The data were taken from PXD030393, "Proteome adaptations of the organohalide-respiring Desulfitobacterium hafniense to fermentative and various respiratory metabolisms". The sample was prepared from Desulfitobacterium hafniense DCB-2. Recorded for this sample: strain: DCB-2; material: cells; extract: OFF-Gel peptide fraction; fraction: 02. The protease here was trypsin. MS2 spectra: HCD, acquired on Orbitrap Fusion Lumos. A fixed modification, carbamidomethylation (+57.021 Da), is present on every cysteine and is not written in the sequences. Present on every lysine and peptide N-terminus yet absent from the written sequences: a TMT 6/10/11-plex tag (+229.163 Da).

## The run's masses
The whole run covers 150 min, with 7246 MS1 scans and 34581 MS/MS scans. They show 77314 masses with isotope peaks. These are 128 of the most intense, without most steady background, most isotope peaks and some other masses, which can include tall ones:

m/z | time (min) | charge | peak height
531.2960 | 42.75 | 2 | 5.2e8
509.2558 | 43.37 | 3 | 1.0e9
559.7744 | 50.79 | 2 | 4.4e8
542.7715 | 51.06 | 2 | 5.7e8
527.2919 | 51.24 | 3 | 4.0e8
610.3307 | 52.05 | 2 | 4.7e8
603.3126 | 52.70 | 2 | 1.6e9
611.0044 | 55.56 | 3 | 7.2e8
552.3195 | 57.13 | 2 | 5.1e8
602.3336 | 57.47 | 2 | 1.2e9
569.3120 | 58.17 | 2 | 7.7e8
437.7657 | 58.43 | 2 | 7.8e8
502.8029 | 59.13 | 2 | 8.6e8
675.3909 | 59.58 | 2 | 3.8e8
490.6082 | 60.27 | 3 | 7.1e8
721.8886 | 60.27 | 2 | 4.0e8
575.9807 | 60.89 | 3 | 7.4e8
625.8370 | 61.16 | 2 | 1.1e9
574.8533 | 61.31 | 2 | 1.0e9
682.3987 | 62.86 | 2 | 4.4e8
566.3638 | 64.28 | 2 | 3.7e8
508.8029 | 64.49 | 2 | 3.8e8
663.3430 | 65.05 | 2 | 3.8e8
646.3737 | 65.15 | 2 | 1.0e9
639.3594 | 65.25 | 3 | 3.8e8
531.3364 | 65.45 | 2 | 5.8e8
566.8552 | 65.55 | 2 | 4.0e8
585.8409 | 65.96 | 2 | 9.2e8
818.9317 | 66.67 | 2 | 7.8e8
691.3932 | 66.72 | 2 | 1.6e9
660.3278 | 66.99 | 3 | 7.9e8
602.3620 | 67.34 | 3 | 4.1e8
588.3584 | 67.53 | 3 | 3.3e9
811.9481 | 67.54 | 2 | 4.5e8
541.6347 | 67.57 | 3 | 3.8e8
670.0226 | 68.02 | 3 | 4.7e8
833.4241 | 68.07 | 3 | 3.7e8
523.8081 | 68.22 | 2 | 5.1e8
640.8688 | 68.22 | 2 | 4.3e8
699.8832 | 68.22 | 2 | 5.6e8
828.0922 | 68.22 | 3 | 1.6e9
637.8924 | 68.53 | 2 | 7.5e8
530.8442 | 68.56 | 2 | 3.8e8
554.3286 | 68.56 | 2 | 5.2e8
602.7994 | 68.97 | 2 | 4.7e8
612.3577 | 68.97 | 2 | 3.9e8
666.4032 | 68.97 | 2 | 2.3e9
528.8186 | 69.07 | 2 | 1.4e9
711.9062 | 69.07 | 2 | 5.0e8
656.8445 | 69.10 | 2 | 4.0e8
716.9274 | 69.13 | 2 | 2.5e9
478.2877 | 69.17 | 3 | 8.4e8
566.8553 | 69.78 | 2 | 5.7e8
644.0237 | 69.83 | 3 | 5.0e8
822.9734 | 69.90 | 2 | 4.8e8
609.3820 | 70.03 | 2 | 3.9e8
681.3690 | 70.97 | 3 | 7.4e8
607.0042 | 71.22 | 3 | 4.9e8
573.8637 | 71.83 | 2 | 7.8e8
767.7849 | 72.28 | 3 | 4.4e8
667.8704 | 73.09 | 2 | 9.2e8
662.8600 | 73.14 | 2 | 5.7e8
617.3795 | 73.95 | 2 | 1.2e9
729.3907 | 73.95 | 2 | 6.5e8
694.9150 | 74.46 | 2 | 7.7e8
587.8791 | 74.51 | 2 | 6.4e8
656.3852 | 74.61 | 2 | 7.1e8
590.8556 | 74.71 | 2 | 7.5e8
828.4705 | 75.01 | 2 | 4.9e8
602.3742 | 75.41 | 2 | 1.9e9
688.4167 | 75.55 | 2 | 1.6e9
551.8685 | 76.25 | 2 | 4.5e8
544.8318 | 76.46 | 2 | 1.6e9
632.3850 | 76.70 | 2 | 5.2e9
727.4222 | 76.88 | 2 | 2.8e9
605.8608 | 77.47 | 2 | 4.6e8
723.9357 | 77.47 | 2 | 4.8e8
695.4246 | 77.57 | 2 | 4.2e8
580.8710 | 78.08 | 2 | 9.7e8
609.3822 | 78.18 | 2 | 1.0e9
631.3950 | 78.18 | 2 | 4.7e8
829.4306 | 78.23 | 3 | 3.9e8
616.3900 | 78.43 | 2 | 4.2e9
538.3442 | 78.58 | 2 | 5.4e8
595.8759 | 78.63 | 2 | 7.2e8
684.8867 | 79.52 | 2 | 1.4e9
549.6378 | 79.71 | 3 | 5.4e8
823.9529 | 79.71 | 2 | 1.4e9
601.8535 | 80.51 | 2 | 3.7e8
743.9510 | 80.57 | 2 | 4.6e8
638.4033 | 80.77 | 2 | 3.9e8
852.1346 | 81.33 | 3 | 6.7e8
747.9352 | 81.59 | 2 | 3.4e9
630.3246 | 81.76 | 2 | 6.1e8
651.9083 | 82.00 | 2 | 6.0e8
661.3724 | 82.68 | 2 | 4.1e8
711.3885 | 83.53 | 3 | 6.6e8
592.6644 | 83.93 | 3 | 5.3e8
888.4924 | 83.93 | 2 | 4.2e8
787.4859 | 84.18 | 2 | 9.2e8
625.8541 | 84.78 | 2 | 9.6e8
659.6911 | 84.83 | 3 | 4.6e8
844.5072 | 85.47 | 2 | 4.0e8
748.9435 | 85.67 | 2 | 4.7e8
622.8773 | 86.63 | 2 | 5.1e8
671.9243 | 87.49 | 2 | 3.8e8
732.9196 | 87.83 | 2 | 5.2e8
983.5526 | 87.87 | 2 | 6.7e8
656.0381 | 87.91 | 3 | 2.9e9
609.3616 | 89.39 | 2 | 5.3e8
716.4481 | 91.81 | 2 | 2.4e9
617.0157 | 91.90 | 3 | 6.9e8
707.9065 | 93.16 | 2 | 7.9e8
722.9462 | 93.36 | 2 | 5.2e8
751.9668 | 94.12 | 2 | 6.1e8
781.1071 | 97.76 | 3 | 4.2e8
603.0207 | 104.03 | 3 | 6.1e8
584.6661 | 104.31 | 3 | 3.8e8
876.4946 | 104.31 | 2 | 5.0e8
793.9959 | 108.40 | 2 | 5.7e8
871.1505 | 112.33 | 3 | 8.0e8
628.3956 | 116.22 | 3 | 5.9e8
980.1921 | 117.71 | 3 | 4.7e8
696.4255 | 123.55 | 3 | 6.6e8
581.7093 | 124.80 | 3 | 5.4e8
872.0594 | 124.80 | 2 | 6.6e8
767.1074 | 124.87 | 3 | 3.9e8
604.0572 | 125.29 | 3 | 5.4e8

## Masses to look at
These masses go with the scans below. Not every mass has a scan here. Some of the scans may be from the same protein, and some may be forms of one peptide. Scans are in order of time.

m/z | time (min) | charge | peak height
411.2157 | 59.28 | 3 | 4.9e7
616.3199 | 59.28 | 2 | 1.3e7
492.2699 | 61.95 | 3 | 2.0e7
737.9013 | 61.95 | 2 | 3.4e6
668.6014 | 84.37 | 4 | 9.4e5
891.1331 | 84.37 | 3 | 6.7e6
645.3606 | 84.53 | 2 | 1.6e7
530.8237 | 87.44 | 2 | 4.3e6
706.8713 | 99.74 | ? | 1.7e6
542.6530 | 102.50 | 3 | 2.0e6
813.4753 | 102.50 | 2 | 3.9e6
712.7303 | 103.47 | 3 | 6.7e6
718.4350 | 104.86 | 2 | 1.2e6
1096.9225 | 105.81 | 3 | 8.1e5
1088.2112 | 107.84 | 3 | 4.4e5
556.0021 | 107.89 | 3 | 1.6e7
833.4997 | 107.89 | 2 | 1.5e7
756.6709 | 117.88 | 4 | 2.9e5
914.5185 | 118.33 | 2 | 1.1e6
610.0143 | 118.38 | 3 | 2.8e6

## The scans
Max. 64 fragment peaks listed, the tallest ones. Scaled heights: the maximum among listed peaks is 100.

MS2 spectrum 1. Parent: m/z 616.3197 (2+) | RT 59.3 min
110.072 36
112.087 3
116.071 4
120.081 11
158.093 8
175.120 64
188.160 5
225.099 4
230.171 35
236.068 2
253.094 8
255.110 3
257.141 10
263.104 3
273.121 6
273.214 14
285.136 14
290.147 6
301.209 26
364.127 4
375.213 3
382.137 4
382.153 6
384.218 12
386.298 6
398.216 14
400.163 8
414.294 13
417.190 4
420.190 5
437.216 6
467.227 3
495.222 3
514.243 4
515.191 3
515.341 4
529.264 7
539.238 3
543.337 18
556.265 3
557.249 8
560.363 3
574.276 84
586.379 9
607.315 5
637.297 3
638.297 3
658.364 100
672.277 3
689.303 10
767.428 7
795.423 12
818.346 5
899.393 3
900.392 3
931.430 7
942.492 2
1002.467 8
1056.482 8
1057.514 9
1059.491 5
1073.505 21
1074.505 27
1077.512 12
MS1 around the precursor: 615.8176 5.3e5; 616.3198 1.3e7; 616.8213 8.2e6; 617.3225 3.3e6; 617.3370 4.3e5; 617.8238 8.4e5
Candidates, best first:
- AIEDHFDR	99%
From: UTP--glucose-1-phosphate uridylyltransferase (Dhaf_4514, B8FWL7)
Explained peaks: 110.07 (imm. H), 112.09 (imm. R-NH3), 120.08 (imm. F), 158.09 (y1-NH3), 175.12 (y1), 225.10 (int. DH-CO), 230.17 (whole tag), 253.09 (int. DH), 257.14 (int. HF-CO), 263.10 (int. FD), 273.12 (y2-NH3), 273.21 (a1), 285.14 (int. HF), 290.15 (y2), 301.21 (b1), 364.13 (int. EDH-H2O), 382.14 (int. EDH), 386.30 (a2), 398.22 (b5 2+), 400.16 (int. DHF), 414.29 (b2), 420.19 (y3-NH3), 437.22 (y3), 495.22 (int. IEDH), 515.19 (int. DHFD), 515.34 (a3), 529.26 (b7 2+), 543.34 (b3), 556.27 (y4-H2O), 557.25 (y4-NH3), 574.28 (y4), 607.32 (precursor-H2O 2+), 658.36 (b4), 672.28 (y5-NH3), 689.30 (y5), 767.43 (a5), 795.42 (b5), 818.35 (y6), 931.43 (y7), 942.49 (b6), 1057.51 (b7)

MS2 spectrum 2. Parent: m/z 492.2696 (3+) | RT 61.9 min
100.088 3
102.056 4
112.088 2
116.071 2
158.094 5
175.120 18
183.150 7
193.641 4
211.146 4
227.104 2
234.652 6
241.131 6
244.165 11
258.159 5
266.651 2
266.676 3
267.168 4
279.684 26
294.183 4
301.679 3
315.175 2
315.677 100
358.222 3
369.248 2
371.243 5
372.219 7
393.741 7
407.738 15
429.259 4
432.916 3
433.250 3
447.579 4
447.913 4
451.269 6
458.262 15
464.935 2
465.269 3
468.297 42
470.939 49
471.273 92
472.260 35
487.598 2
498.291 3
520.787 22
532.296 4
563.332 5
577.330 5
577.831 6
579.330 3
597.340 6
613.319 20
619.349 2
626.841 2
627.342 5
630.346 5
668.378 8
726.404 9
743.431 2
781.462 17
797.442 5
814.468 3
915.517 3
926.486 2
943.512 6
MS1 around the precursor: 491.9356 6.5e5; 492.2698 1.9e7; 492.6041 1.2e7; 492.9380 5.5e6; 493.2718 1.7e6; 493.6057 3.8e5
Candidates, best first:
- REDLAEPLM[Oxidation]R	99%
From: UTP--glucose-1-phosphate uridylyltransferase (Dhaf_4514, B8FWL7)
Explained peaks: 102.06 (imm. E), 112.09 (imm. R-NH3), 158.09 (y1-NH3), 175.12 (y1), 183.15 (int. PL-CO), 193.64 (b1 2+), 211.15 (int. PL), 227.10 (int. EP), 234.65 (y4-CH4SO 2+), 258.16 (b2 2+), 266.65 (y4 2+), 315.68 (b3 2+), 371.24 (y3-CH4SO), 372.22 (b4 2+), 407.74 (b5 2+), 468.30 (y4-CH4SO), 470.94 (precursor-CH4SO 3+), 472.26 (b6 2+), 498.29 (b2-NH3), 520.79 (b7 2+), 532.30 (y4), 577.33 (b8 2+), 577.83 (b8 2+ M+1), 597.34 (y5-CH4SO), 613.32 (b3-NH3), 630.35 (b3), 668.38 (y6-CH4SO), 726.40 (b4-NH3), 743.43 (b4), 781.46 (y7-CH4SO), 797.44 (b5-NH3), 814.47 (b5), 915.52 (a6), 926.49 (b6-NH3), 943.51 (b6)

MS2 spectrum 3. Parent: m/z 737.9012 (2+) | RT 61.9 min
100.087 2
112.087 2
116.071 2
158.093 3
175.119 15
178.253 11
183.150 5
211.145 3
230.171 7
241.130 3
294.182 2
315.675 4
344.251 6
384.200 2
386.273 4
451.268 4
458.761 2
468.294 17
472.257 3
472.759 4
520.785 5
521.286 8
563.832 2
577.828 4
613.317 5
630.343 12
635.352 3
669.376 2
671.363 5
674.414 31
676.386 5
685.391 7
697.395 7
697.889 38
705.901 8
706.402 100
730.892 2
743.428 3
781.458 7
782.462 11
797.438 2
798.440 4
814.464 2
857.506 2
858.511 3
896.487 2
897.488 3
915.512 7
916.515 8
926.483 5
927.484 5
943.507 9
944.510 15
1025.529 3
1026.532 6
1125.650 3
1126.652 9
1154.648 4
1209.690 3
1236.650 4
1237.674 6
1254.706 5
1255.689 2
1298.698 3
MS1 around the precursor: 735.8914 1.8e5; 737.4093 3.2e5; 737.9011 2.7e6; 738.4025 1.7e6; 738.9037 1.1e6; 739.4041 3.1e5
The same neutral mass as scan 2, in a different charge state and at about the same time. Shared peaks include scan 2's b3, b4, b5, b6, b6 2+, b7 2+ and y1.
Candidates, best first:
- REDLAEPLM[Oxidation]R	90%
From: UTP--glucose-1-phosphate uridylyltransferase (Dhaf_4514, B8FWL7)
Explained peaks: 112.09 (imm. R-NH3), 158.09 (y1-NH3), 175.12 (y1), 230.17 (whole tag), 386.27 (b1), 468.29 (y4-CH4SO), 472.26 (b6 2+), 520.79 (b7 2+), 613.32 (b3-NH3), 630.34 (b3), 705.90 (precursor-CH4SO 2+), 743.43 (b4), 781.46 (y7-CH4SO), 797.44 (b5-NH3), 814.46 (b5), 896.49 (y8-CH4SO), 915.51 (a6), 926.48 (b6-NH3), 927.48 (b6-NH3 M+1), 943.51 (b6), 1025.53 (y9-CH4SO)

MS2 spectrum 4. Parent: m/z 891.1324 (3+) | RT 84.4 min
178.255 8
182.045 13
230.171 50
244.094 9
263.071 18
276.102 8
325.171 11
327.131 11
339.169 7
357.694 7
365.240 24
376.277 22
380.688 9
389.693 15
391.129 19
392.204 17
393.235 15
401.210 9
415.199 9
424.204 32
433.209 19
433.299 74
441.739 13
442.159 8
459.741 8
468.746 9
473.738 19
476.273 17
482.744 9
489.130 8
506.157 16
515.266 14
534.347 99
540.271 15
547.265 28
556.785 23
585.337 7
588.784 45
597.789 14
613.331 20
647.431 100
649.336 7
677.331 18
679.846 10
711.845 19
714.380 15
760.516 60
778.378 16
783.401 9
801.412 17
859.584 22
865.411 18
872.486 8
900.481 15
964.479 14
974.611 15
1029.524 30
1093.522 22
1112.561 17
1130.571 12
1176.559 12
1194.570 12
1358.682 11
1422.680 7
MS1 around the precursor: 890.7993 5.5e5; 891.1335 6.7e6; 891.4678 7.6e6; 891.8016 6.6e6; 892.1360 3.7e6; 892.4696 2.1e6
Candidates, best first:
- YM[Oxidation]HTSVETIDM[Oxidation]QDVILTGK	99%
From: Peptidase M42 family protein (Dhaf_2768, B8FX73)
Explained peaks: 230.17 (whole tag), 244.09 (int. QD), 263.07 (int. DM[Oxidation]), 276.10 (int. M[Oxidation]Q), 339.17 (b3 2+), 365.24 (a1), 376.28 (y1), 380.69 (b4-H2O 2+), 389.69 (b4 2+), 391.13 (int. DM[Oxidation]Q), 393.24 (b1), 424.20 (b5-H2O 2+), 433.21 (b5 2+), 433.30 (y2), 473.74 (b6-H2O 2+), 476.27 (b2-CH4SO), 482.74 (b6 2+), 506.16 (int. DM[Oxidation]QD), 534.35 (y3), 540.27 (b2), 547.27 (b7 2+), 588.78 (b8-H2O 2+), 597.79 (b8 2+), 613.33 (b3-CH4SO), 647.43 (y4), 649.34 (a3), 677.33 (b3), 711.85 (b10 2+), 714.38 (b4-CH4SO), 760.52 (y5), 778.38 (b4), 801.41 (b5-CH4SO), 859.58 (y6), 865.41 (b5), 900.48 (b6-CH4SO), 964.48 (b6), 974.61 (y7), 1029.52 (b7-CH4SO), 1093.52 (b7), 1130.57 (b8-CH4SO), 1176.56 (b8-H2O), 1194.57 (b8), 1358.68 (b10-CH4SO), 1422.68 (b10)

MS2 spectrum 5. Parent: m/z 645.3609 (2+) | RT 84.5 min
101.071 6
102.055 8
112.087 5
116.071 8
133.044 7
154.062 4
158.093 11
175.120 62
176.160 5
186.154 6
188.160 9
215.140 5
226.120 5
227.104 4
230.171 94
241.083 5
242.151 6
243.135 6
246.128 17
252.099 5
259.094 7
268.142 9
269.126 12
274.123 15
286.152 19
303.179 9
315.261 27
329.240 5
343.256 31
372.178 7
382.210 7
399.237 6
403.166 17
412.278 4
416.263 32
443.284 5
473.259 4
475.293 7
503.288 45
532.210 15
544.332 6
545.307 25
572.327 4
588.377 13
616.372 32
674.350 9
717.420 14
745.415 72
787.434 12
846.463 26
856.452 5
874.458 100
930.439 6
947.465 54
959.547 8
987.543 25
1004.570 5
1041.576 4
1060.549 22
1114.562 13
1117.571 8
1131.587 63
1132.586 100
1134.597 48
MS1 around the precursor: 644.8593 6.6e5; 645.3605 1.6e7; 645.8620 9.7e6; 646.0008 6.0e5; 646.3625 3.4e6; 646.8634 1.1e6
Candidates, best first:
- ICLEELQR	99%
From: Peptidase M42 family protein (Dhaf_2768, B8FX73)
Explained peaks: 101.07 (imm. Q), 102.06 (imm. E), 112.09 (imm. R-NH3), 133.04 (imm. C(cam)), 158.09 (y1-NH3), 175.12 (y1), 215.14 (int. LE-CO), 230.17 (whole tag), 241.08 (int. EE-H2O), 242.15 (int. LQ), 243.14 (int. LE), 246.13 (int. CL-CO), 259.09 (int. EE), 274.12 (int. CL), 286.15 (y2-NH3), 303.18 (y2), 315.26 (a1), 343.26 (b1), 372.18 (int. LEE), 399.24 (y3-NH3), 403.17 (int. CLE), 416.26 (y3), 475.29 (a2), 503.29 (b2), 532.21 (int. CLEE), 545.31 (y4), 588.38 (a3), 616.37 (b3), 674.35 (y5), 717.42 (a4), 745.42 (b4), 787.43 (y6), 846.46 (a5), 856.45 (b5-H2O), 874.46 (b5), 930.44 (y7-NH3), 947.47 (y7), 959.55 (a6), 987.54 (b6)

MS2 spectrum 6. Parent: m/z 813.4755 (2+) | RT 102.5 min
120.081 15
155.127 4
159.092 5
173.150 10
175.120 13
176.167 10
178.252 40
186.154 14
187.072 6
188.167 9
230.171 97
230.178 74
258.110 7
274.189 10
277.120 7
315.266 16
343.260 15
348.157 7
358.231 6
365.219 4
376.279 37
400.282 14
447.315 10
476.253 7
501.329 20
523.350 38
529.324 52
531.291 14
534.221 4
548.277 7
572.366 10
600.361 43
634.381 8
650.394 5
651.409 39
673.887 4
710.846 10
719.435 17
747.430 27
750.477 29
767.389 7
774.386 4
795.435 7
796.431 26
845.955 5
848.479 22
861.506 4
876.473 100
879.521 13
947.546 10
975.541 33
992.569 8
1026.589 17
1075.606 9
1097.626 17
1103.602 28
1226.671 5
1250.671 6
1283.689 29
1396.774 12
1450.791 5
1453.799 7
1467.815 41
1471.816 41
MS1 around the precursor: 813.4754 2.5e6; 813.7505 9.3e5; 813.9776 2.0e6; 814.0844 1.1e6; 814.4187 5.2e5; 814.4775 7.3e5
Candidates, best first:
- IGEAFEVQFK	99%
From: Methyl-accepting chemotaxis sensory transducer (Dhaf_0686, B8FVW4)
Explained peaks: 120.08 (imm. F), 187.07 (int. GE), 230.17 (whole tag), 258.11 (int. GEA), 277.12 (int. FE), 343.26 (b1), 348.16 (int. EAF), 376.28 (y1), 400.28 (b2), 501.33 (a3), 523.35 (y2), 529.32 (b3), 572.37 (a4), 600.36 (b4), 634.38 (y3-NH3), 651.41 (y3), 719.44 (a5), 747.43 (b5), 750.48 (y4), 848.48 (a6), 861.51 (y5-H2O), 876.47 (b6), 879.52 (y5), 947.55 (a7), 975.54 (b7), 1026.59 (y6), 1075.61 (a8), 1097.63 (y7), 1103.60 (b8), 1226.67 (y8), 1250.67 (b9), 1283.69 (y9)

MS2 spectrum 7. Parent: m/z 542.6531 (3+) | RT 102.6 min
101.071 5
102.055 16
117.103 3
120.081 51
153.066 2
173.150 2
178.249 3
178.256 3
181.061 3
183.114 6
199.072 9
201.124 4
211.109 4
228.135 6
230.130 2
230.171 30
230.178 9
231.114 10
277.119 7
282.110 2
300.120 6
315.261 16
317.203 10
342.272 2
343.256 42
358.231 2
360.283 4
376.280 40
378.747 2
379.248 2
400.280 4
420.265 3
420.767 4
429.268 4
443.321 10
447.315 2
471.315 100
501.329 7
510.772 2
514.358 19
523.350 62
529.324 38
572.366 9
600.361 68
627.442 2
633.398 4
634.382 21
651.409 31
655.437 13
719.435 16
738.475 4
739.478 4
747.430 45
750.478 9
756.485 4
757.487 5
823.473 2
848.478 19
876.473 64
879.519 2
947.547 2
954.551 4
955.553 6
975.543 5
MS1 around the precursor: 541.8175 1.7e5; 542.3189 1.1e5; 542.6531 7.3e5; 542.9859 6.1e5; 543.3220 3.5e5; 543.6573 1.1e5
Same neutral mass as scan 6, at another charge and at about the same time. Recurring here: that scan's b5, b6, b7, y1, y2, y3, y4 and y5.
Candidates, best first:
- IGEAFEVQFK	99%
From: Methyl-accepting chemotaxis sensory transducer (Dhaf_0686, B8FVW4)
Explained peaks: 101.07 (imm. Q), 102.06 (imm. E), 120.08 (imm. F), 228.14 (int. VQ), 230.17 (whole tag), 277.12 (int. FE), 315.26 (a1), 343.26 (b1), 376.28 (y1), 400.28 (b2), 501.33 (a3), 523.35 (y2), 529.32 (b3), 572.37 (a4), 600.36 (b4), 633.40 (y3-H2O), 634.38 (y3-NH3), 651.41 (y3), 719.44 (a5), 747.43 (b5), 750.48 (y4), 848.48 (a6), 876.47 (b6), 879.52 (y5), 947.55 (a7), 975.54 (b7)

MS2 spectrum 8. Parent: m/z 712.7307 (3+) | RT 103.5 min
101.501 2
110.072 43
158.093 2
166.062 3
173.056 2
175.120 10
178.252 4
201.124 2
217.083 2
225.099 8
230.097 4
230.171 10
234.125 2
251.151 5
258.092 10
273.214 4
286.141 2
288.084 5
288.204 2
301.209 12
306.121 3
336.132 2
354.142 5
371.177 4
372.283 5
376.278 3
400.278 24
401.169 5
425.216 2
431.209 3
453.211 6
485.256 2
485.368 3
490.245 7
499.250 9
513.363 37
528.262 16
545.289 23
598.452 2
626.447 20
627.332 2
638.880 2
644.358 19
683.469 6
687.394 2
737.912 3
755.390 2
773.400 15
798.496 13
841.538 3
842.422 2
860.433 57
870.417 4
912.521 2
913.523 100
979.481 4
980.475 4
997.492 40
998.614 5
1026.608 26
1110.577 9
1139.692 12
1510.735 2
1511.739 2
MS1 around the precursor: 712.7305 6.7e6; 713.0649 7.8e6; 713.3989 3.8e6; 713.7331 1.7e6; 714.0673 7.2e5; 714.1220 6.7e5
Candidates, best first:
- AVLLGDDIIHSEVPCLR	99%
From: UTP--glucose-1-phosphate uridylyltransferase (Dhaf_4514, B8FWL7)
Explained peaks: 110.07 (imm. H), 158.09 (y1-NH3), 173.06 (int. GD), 175.12 (y1), 217.08 (int. SE), 225.10 (int. HS), 230.10 (int. PC-CO), 230.17 (whole tag), 251.15 (int. IH), 258.09 (int. PC), 273.21 (a1), 286.14 (int. LGD), 288.08 (int. GDD), 288.20 (y2), 301.21 (b1), 336.13 (int. HSE-H2O), 354.14 (int. HSE), 371.18 (int. PCL), 372.28 (a2), 400.28 (b2), 401.17 (int. LGDD), 431.21 (y3-NH3), 453.21 (int. HSEV), 485.37 (a3), 490.25 (y8-H2O 2+), 499.25 (y8 2+), 513.36 (b3), 528.26 (y4-NH3), 545.29 (y4), 598.45 (a4), 626.45 (b4), 627.33 (y5-NH3), 638.88 (b10 2+), 644.36 (y5), 683.47 (b5), 737.91 (b12-H2O 2+), 755.39 (y6-H2O), 773.40 (y6), 798.50 (b6), 842.42 (y7-H2O), 860.43 (y7), 913.52 (b7), 979.48 (y8-H2O), 980.48 (y8-NH3), 997.49 (y8), 998.61 (a8), 1026.61 (b8), 1110.58 (y9), 1139.69 (b9), 1510.74 (y13), 1511.74 (y13 M+1)

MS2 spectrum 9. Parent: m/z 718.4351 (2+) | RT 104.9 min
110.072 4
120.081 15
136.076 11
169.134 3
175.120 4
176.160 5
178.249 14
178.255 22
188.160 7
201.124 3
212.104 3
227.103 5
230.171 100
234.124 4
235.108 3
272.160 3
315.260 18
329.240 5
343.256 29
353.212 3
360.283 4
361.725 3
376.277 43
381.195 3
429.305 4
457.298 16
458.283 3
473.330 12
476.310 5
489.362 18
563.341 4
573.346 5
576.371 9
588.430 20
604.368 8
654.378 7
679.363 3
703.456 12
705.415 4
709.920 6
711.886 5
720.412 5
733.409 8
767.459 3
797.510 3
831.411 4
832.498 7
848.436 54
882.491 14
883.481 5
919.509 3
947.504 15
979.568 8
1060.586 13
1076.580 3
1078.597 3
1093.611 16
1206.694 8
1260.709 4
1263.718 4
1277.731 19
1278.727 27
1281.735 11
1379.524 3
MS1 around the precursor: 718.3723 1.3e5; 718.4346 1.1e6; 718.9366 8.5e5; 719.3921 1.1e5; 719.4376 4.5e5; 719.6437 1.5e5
Candidates, best first:
- LNFEDVLK	99%
From: Tyrosine--tRNA ligase (tyrS, B8FP71)
Explained peaks: 120.08 (imm. F), 230.17 (whole tag), 315.26 (a1), 343.26 (b1), 376.28 (y1), 429.31 (a2), 457.30 (b2), 489.36 (y2), 576.37 (a3), 588.43 (y3), 604.37 (b3), 703.46 (y4), 705.42 (a4), 709.92 (precursor-NH3 2+), 733.41 (b4), 831.41 (b5-NH3), 832.50 (y5), 848.44 (b5), 919.51 (a6), 947.50 (b6), 979.57 (y6), 1060.59 (b7), 1076.58 (y7-NH3), 1093.61 (y7)

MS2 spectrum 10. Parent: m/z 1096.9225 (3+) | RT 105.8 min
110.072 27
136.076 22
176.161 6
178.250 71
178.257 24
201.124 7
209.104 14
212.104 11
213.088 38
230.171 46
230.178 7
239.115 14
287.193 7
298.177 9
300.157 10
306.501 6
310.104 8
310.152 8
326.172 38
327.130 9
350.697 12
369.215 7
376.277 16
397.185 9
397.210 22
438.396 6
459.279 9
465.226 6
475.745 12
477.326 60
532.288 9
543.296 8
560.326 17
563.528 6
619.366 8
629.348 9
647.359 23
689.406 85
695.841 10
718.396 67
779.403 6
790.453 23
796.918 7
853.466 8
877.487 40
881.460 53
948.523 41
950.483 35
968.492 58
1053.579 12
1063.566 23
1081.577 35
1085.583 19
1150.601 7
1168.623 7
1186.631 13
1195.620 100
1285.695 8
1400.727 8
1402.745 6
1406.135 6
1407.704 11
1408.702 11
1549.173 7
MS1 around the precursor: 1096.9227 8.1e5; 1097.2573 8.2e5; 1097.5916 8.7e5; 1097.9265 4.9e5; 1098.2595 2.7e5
Candidates, best first:
- GATTSAYSLNPDLAIAIDVTHASTPDTK	99%
From: Peptidase M42 family protein (Dhaf_2768, B8FX73)
Explained peaks: 110.07 (imm. H), 136.08 (imm. Y), 201.12 (int. SL), 209.10 (int. HA), 212.10 (int. NP), 213.09 (int. PD), 230.17 (whole tag), 239.12 (int. TH), 287.19 (b1), 300.16 (int. DLA), 310.15 (int. THA), 326.17 (int. PDL), 327.13 (int. NPD), 376.28 (y1), 397.19 (int. THAS), 397.21 (int. PDLA), 459.28 (b3), 477.33 (y2), 543.30 (y8 2+), 560.33 (b4), 619.37 (a5), 629.35 (b5-H2O), 647.36 (b5), 689.41 (y4), 718.40 (b6), 790.45 (y5), 853.47 (a7), 877.49 (y6), 881.46 (b7), 948.52 (y7), 950.48 (b8-H2O), 968.49 (b8), 1053.58 (a9), 1063.57 (b9-H2O), 1081.58 (b9), 1085.58 (y8), 1168.62 (y9-H2O), 1186.63 (y9), 1195.62 (b10), 1285.70 (y10), 1400.73 (y11), 1407.70 (b12), 1408.70 (b12 M+1)

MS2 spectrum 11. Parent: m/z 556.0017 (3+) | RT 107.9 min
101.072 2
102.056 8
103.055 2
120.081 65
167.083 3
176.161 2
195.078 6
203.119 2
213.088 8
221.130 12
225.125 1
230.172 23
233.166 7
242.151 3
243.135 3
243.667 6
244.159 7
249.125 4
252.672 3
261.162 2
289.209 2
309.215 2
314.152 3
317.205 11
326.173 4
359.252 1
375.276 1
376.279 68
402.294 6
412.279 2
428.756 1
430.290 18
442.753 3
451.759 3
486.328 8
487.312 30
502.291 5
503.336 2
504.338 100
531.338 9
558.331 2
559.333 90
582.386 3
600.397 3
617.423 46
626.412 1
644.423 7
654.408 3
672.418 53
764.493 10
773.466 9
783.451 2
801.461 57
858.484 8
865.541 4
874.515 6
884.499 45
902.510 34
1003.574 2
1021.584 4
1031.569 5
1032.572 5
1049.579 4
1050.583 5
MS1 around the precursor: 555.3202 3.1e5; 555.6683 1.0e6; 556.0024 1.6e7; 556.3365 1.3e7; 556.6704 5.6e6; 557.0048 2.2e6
Candidates, best first:
- SIELETFLQK	99%
From: UTP--glucose-1-phosphate uridylyltransferase (Dhaf_4514, B8FWL7)
Explained peaks: 101.07 (imm. Q), 102.06 (imm. E), 120.08 (imm. F), 221.13 (int. TF-CO), 225.13 (int. IE-H2O), 230.17 (whole tag), 233.17 (int. FL-CO), 242.15 (int. LQ), 243.14 (int. IE), 244.16 (y2-NH3 2+), 249.13 (int. TF), 252.67 (y2 2+), 261.16 (int. FL), 289.21 (a1), 309.22 (y3 2+), 317.21 (b1), 359.25 (y1-NH3), 376.28 (y1), 402.29 (a2), 412.28 (b2-H2O), 430.29 (b2), 486.33 (y2-H2O), 487.31 (y2-NH3), 504.34 (y2), 531.34 (a3), 559.33 (b3), 600.40 (y3-NH3), 617.42 (y3), 644.42 (a4), 654.41 (b4-H2O), 672.42 (b4), 764.49 (y4), 773.47 (a5), 783.45 (b5-H2O), 801.46 (b5), 865.54 (y5), 874.52 (a6), 884.50 (b6-H2O), 902.51 (b6), 1021.58 (a7), 1031.57 (b7-H2O), 1032.57 (b7-H2O M+1), 1049.58 (b7), 1050.58 (b7 M+1)

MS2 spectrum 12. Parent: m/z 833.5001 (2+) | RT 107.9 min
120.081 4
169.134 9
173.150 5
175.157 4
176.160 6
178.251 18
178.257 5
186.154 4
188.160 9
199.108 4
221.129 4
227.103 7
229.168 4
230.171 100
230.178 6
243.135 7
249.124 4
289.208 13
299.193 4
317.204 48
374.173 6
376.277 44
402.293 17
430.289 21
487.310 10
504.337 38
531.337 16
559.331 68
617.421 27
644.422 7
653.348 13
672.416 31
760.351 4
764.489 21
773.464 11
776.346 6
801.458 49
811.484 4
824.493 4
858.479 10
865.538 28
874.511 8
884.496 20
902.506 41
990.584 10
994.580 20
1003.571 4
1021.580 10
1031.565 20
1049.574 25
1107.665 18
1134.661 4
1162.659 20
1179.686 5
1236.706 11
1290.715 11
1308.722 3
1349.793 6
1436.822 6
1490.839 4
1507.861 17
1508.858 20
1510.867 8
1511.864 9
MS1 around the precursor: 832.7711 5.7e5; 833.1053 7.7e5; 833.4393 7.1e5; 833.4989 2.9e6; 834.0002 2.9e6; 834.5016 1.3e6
Same neutral mass as scan 11, in a different charge state and at about the same time. Recurring here: scan 11's b5, b6, b7, y1, y2, y3, y4 and y5.
Candidates, best first:
- SIELETFLQK	99%
From: UTP--glucose-1-phosphate uridylyltransferase (Dhaf_4514, B8FWL7)
Explained peaks: 120.08 (imm. F), 221.13 (int. TF-CO), 230.17 (whole tag), 243.14 (int. IE), 249.12 (int. TF), 289.21 (a1), 317.20 (b1), 376.28 (y1), 402.29 (a2), 430.29 (b2), 487.31 (y2-NH3), 504.34 (y2), 531.34 (a3), 559.33 (b3), 617.42 (y3), 644.42 (a4), 672.42 (b4), 764.49 (y4), 773.46 (a5), 801.46 (b5), 824.49 (precursor-H2O 2+), 865.54 (y5), 874.51 (a6), 884.50 (b6-H2O), 902.51 (b6), 994.58 (y6), 1021.58 (a7), 1031.57 (b7-H2O), 1049.57 (b7), 1107.67 (y7), 1134.66 (a8), 1162.66 (b8), 1236.71 (y8), 1290.72 (b9), 1349.79 (y9)

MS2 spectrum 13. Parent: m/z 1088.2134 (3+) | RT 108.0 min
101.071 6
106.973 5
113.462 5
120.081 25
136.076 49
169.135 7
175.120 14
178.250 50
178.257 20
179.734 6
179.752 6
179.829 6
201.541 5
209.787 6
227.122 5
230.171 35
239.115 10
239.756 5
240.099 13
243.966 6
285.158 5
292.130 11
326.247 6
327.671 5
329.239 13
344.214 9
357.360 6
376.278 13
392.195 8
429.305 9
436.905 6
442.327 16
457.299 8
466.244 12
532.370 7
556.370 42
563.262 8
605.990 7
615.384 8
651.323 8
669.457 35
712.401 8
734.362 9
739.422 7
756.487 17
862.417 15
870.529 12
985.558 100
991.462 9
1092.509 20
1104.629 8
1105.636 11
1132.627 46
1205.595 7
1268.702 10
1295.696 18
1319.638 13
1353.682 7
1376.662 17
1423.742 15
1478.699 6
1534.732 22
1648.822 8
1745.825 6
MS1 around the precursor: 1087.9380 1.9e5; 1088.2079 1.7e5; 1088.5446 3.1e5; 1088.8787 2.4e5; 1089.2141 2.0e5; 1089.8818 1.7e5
Candidates, best first:
- VLNLSNDFYQQIGTGNLTEQM[Oxidation]ANQYR	99%
From: Methyl-accepting chemotaxis sensory transducer (Dhaf_0686, B8FVW4)
Explained peaks: 101.07 (imm. Q), 120.08 (imm. F), 136.08 (imm. Y), 175.12 (y1), 230.17 (whole tag), 285.16 (int. GNL), 292.13 (int. YQ), 329.24 (b1), 442.33 (b2), 466.24 (y3), 556.37 (b3), 563.26 (y4-NH3), 651.32 (y5), 669.46 (b4), 734.36 (y6-CH4SO), 756.49 (b5), 862.42 (y7-CH4SO), 870.53 (b6), 985.56 (b7), 991.46 (y8-CH4SO), 1092.51 (y9-CH4SO), 1104.63 (a8), 1105.64 (a8 M+1), 1132.63 (b8), 1205.60 (y10-CH4SO), 1295.70 (b9), 1319.64 (y11-CH4SO), 1376.66 (y12-CH4SO), 1423.74 (b10), 1534.73 (y14-CH4SO)

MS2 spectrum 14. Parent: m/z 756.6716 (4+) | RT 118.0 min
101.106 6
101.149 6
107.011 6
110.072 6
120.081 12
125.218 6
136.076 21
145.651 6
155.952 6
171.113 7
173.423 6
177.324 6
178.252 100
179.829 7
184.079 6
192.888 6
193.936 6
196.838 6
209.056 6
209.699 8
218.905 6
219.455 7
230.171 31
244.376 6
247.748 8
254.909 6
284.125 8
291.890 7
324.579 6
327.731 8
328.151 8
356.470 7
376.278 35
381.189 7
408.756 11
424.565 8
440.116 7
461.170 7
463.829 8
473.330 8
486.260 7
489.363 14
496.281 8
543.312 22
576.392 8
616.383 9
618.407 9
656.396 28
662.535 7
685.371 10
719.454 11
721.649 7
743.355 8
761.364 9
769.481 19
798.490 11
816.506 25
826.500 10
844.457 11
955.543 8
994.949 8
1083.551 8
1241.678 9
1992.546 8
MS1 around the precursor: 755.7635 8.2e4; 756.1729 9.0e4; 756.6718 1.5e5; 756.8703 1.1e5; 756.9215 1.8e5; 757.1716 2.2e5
Candidates, best first:
- ANQILGQ[Deamidated]SAQQVYSVVAGYPTEIK	80%
- ANQILGQSAQ[Deamidated]QVYSVVAGYPTEIK	5%
From: Adenosylcobinamide kinase (Dhaf_3286, B8G2F4)
Explained peaks for the first candidate: 136.08 (imm. Y), 230.17 (whole tag), 328.15 (int. PTE), 376.28 (y1), 408.76 (y5 2+), 489.36 (y2), 543.31 (b3), 618.41 (y3), 656.40 (b4), 719.45 (y4), 769.48 (b5), 798.49 (y5-H2O), 816.51 (y5), 826.50 (b6), 955.54 (b7), 1241.68 (b10)

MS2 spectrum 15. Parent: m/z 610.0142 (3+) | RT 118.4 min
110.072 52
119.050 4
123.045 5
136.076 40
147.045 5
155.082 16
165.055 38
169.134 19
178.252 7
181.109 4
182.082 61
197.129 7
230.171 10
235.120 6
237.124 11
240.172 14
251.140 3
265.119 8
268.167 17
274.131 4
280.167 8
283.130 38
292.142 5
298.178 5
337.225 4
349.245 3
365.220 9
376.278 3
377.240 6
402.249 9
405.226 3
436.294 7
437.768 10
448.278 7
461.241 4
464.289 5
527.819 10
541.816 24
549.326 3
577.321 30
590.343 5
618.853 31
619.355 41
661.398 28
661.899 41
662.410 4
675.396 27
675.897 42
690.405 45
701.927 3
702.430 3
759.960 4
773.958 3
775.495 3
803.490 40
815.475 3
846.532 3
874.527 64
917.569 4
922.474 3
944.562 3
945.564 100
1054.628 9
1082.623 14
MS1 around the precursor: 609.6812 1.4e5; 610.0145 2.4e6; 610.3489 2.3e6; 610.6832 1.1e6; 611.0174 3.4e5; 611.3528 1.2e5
Candidates, best first:
- FAELLAAHPGLPVTY	99%
From: Adenosylcobinamide kinase (Dhaf_3286, B8G2F4)
Explained peaks: 110.07 (imm. H), 136.08 (imm. Y), 155.08 (int. PG), 169.13 (int. PV-CO), 182.08 (y1), 197.13 (int. PV), 230.17 (whole tag), 235.12 (int. HP), 265.12 (y2-H2O), 268.17 (int. PGL), 280.17 (int. PVT-H2O), 283.13 (y2), 292.14 (int. HPG), 298.18 (int. PVT), 349.25 (a1), 365.22 (int. PGLP), 377.24 (b1), 405.23 (int. HPGL), 448.28 (b2), 461.24 (y4-H2O), 464.29 (int. PGLPV), 541.82 (b8 2+), 549.33 (a3), 577.32 (b3), 590.34 (b9 2+), 618.85 (b10 2+), 619.36 (b10 2+ M+1), 662.41 (a4), 675.40 (b11 2+), 675.90 (b11 2+ M+1), 690.41 (b4), 775.50 (a5), 803.49 (b5), 846.53 (a6), 874.53 (b6), 917.57 (a7), 945.56 (b7), 1054.63 (a8), 1082.62 (b8)

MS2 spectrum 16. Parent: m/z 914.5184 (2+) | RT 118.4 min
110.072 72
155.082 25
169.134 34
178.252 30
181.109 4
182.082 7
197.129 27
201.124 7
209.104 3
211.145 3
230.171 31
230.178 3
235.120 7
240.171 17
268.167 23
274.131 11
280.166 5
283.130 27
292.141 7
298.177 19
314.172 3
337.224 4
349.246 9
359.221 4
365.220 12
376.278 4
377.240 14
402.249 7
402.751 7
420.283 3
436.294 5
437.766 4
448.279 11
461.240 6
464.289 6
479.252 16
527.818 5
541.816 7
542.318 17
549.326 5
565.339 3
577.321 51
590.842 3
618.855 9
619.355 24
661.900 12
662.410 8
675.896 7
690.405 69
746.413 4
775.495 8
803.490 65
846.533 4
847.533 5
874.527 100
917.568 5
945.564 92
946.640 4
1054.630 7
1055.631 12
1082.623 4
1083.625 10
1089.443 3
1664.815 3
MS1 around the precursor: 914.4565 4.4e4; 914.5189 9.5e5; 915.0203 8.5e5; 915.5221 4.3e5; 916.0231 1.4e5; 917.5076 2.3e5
The same neutral mass as scan 15, at another charge and at about the same time. Shared peaks include scan 15's b5, b6, b7, b8, b8 2+, b10 2+, y1 and y2.
Candidates, best first:
- FAELLAAHPGLPVTY	99%
From: Adenosylcobinamide kinase (Dhaf_3286, B8G2F4)
Explained peaks: 110.07 (imm. H), 155.08 (int. PG), 169.13 (int. PV-CO), 181.11 (int. AH-CO), 182.08 (y1), 197.13 (int. PV), 201.12 (int. VT), 209.10 (int. AH), 211.15 (int. LP), 230.17 (whole tag), 235.12 (int. HP), 268.17 (int. PGL), 280.17 (int. PVT-H2O), 283.13 (y2), 292.14 (int. HPG), 298.18 (int. PVT), 314.17 (int. AEL), 349.25 (a1), 365.22 (int. PGLP), 377.24 (b1), 420.28 (a2), 448.28 (b2), 461.24 (y4-H2O), 464.29 (int. PGLPV), 479.25 (y4), 541.82 (b8 2+), 549.33 (a3), 565.34 (int. PGLPVT), 577.32 (b3), 618.86 (b10 2+), 662.41 (a4), 690.41 (b4), 746.41 (y7), 775.50 (a5), 803.49 (b5), 846.53 (a6), 874.53 (b6), 917.57 (a7), 945.56 (b7), 1054.63 (a8), 1082.62 (b8)

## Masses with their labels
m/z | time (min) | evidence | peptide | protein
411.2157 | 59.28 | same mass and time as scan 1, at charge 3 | AIEDHFDR | UTP--glucose-1-phosphate uridylyltransferase (B8FWL7)
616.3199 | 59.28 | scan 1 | AIEDHFDR | UTP--glucose-1-phosphate uridylyltransferase (B8FWL7)
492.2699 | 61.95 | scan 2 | REDLAEPLM[Oxidation]R | UTP--glucose-1-phosphate uridylyltransferase (B8FWL7)
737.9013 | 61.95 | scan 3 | REDLAEPLM[Oxidation]R | UTP--glucose-1-phosphate uridylyltransferase (B8FWL7)
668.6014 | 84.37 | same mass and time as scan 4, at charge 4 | YM[Oxidation]HTSVETIDM[Oxidation]QDVILTGK | Peptidase M42 family protein (B8FX73)
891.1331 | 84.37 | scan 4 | YM[Oxidation]HTSVETIDM[Oxidation]QDVILTGK | Peptidase M42 family protein (B8FX73)
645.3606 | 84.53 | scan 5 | ICLEELQR | Peptidase M42 family protein (B8FX73)
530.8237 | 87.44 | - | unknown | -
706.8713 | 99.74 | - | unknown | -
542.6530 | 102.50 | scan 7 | IGEAFEVQFK | Methyl-accepting chemotaxis sensory transducer (B8FVW4)
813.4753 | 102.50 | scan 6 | IGEAFEVQFK | Methyl-accepting chemotaxis sensory transducer (B8FVW4)
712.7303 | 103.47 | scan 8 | AVLLGDDIIHSEVPCLR | UTP--glucose-1-phosphate uridylyltransferase (B8FWL7)
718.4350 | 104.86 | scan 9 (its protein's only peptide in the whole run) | LNFEDVLK | tyrS (rests on one peptide)
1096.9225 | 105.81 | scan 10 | GATTSAYSLNPDLAIAIDVTHASTPDTK | Peptidase M42 family protein (B8FX73)
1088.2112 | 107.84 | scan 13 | VLNLSNDFYQQIGTGNLTEQM[Oxidation]ANQYR | Methyl-accepting chemotaxis sensory transducer (B8FVW4)
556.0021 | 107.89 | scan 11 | SIELETFLQK | UTP--glucose-1-phosphate uridylyltransferase (B8FWL7)
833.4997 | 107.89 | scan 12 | SIELETFLQK | UTP--glucose-1-phosphate uridylyltransferase (B8FWL7)
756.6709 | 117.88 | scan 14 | ANQILGQ[Deamidated]SAQQVYSVVAGYPTEIK (uncertain) | Adenosylcobinamide kinase (B8G2F4)
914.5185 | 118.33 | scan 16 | FAELLAAHPGLPVTY | Adenosylcobinamide kinase (B8G2F4)
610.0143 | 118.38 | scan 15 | FAELLAAHPGLPVTY | Adenosylcobinamide kinase (B8G2F4)

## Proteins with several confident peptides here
- Scans 1, 2, 3, 8, 11 and 12: 4 peptides of UTP--glucose-1-phosphate uridylyltransferase (Dhaf_4514, B8FWL7). These scans cover residues 65-82, 129-145 and 275-284 of its 294 residues.
- Scans 4, 5 and 10: 3 peptides of Peptidase M42 family protein (Dhaf_2768, B8FX73). These scans cover residues 189-196, 217-244 and 316-334 of its 353 residues.
- Scans 6, 7 and 13: 2 peptides of Methyl-accepting chemotaxis sensory transducer (Dhaf_0686, B8FVW4). These scans cover residues 73-98 and 101-110 of its 425 residues.
- Scans 14, 15 and 16: 2 peptides of Adenosylcobinamide kinase (Dhaf_3286, B8G2F4). These scans cover residues 18-32 and 166-189 of its 204 residues.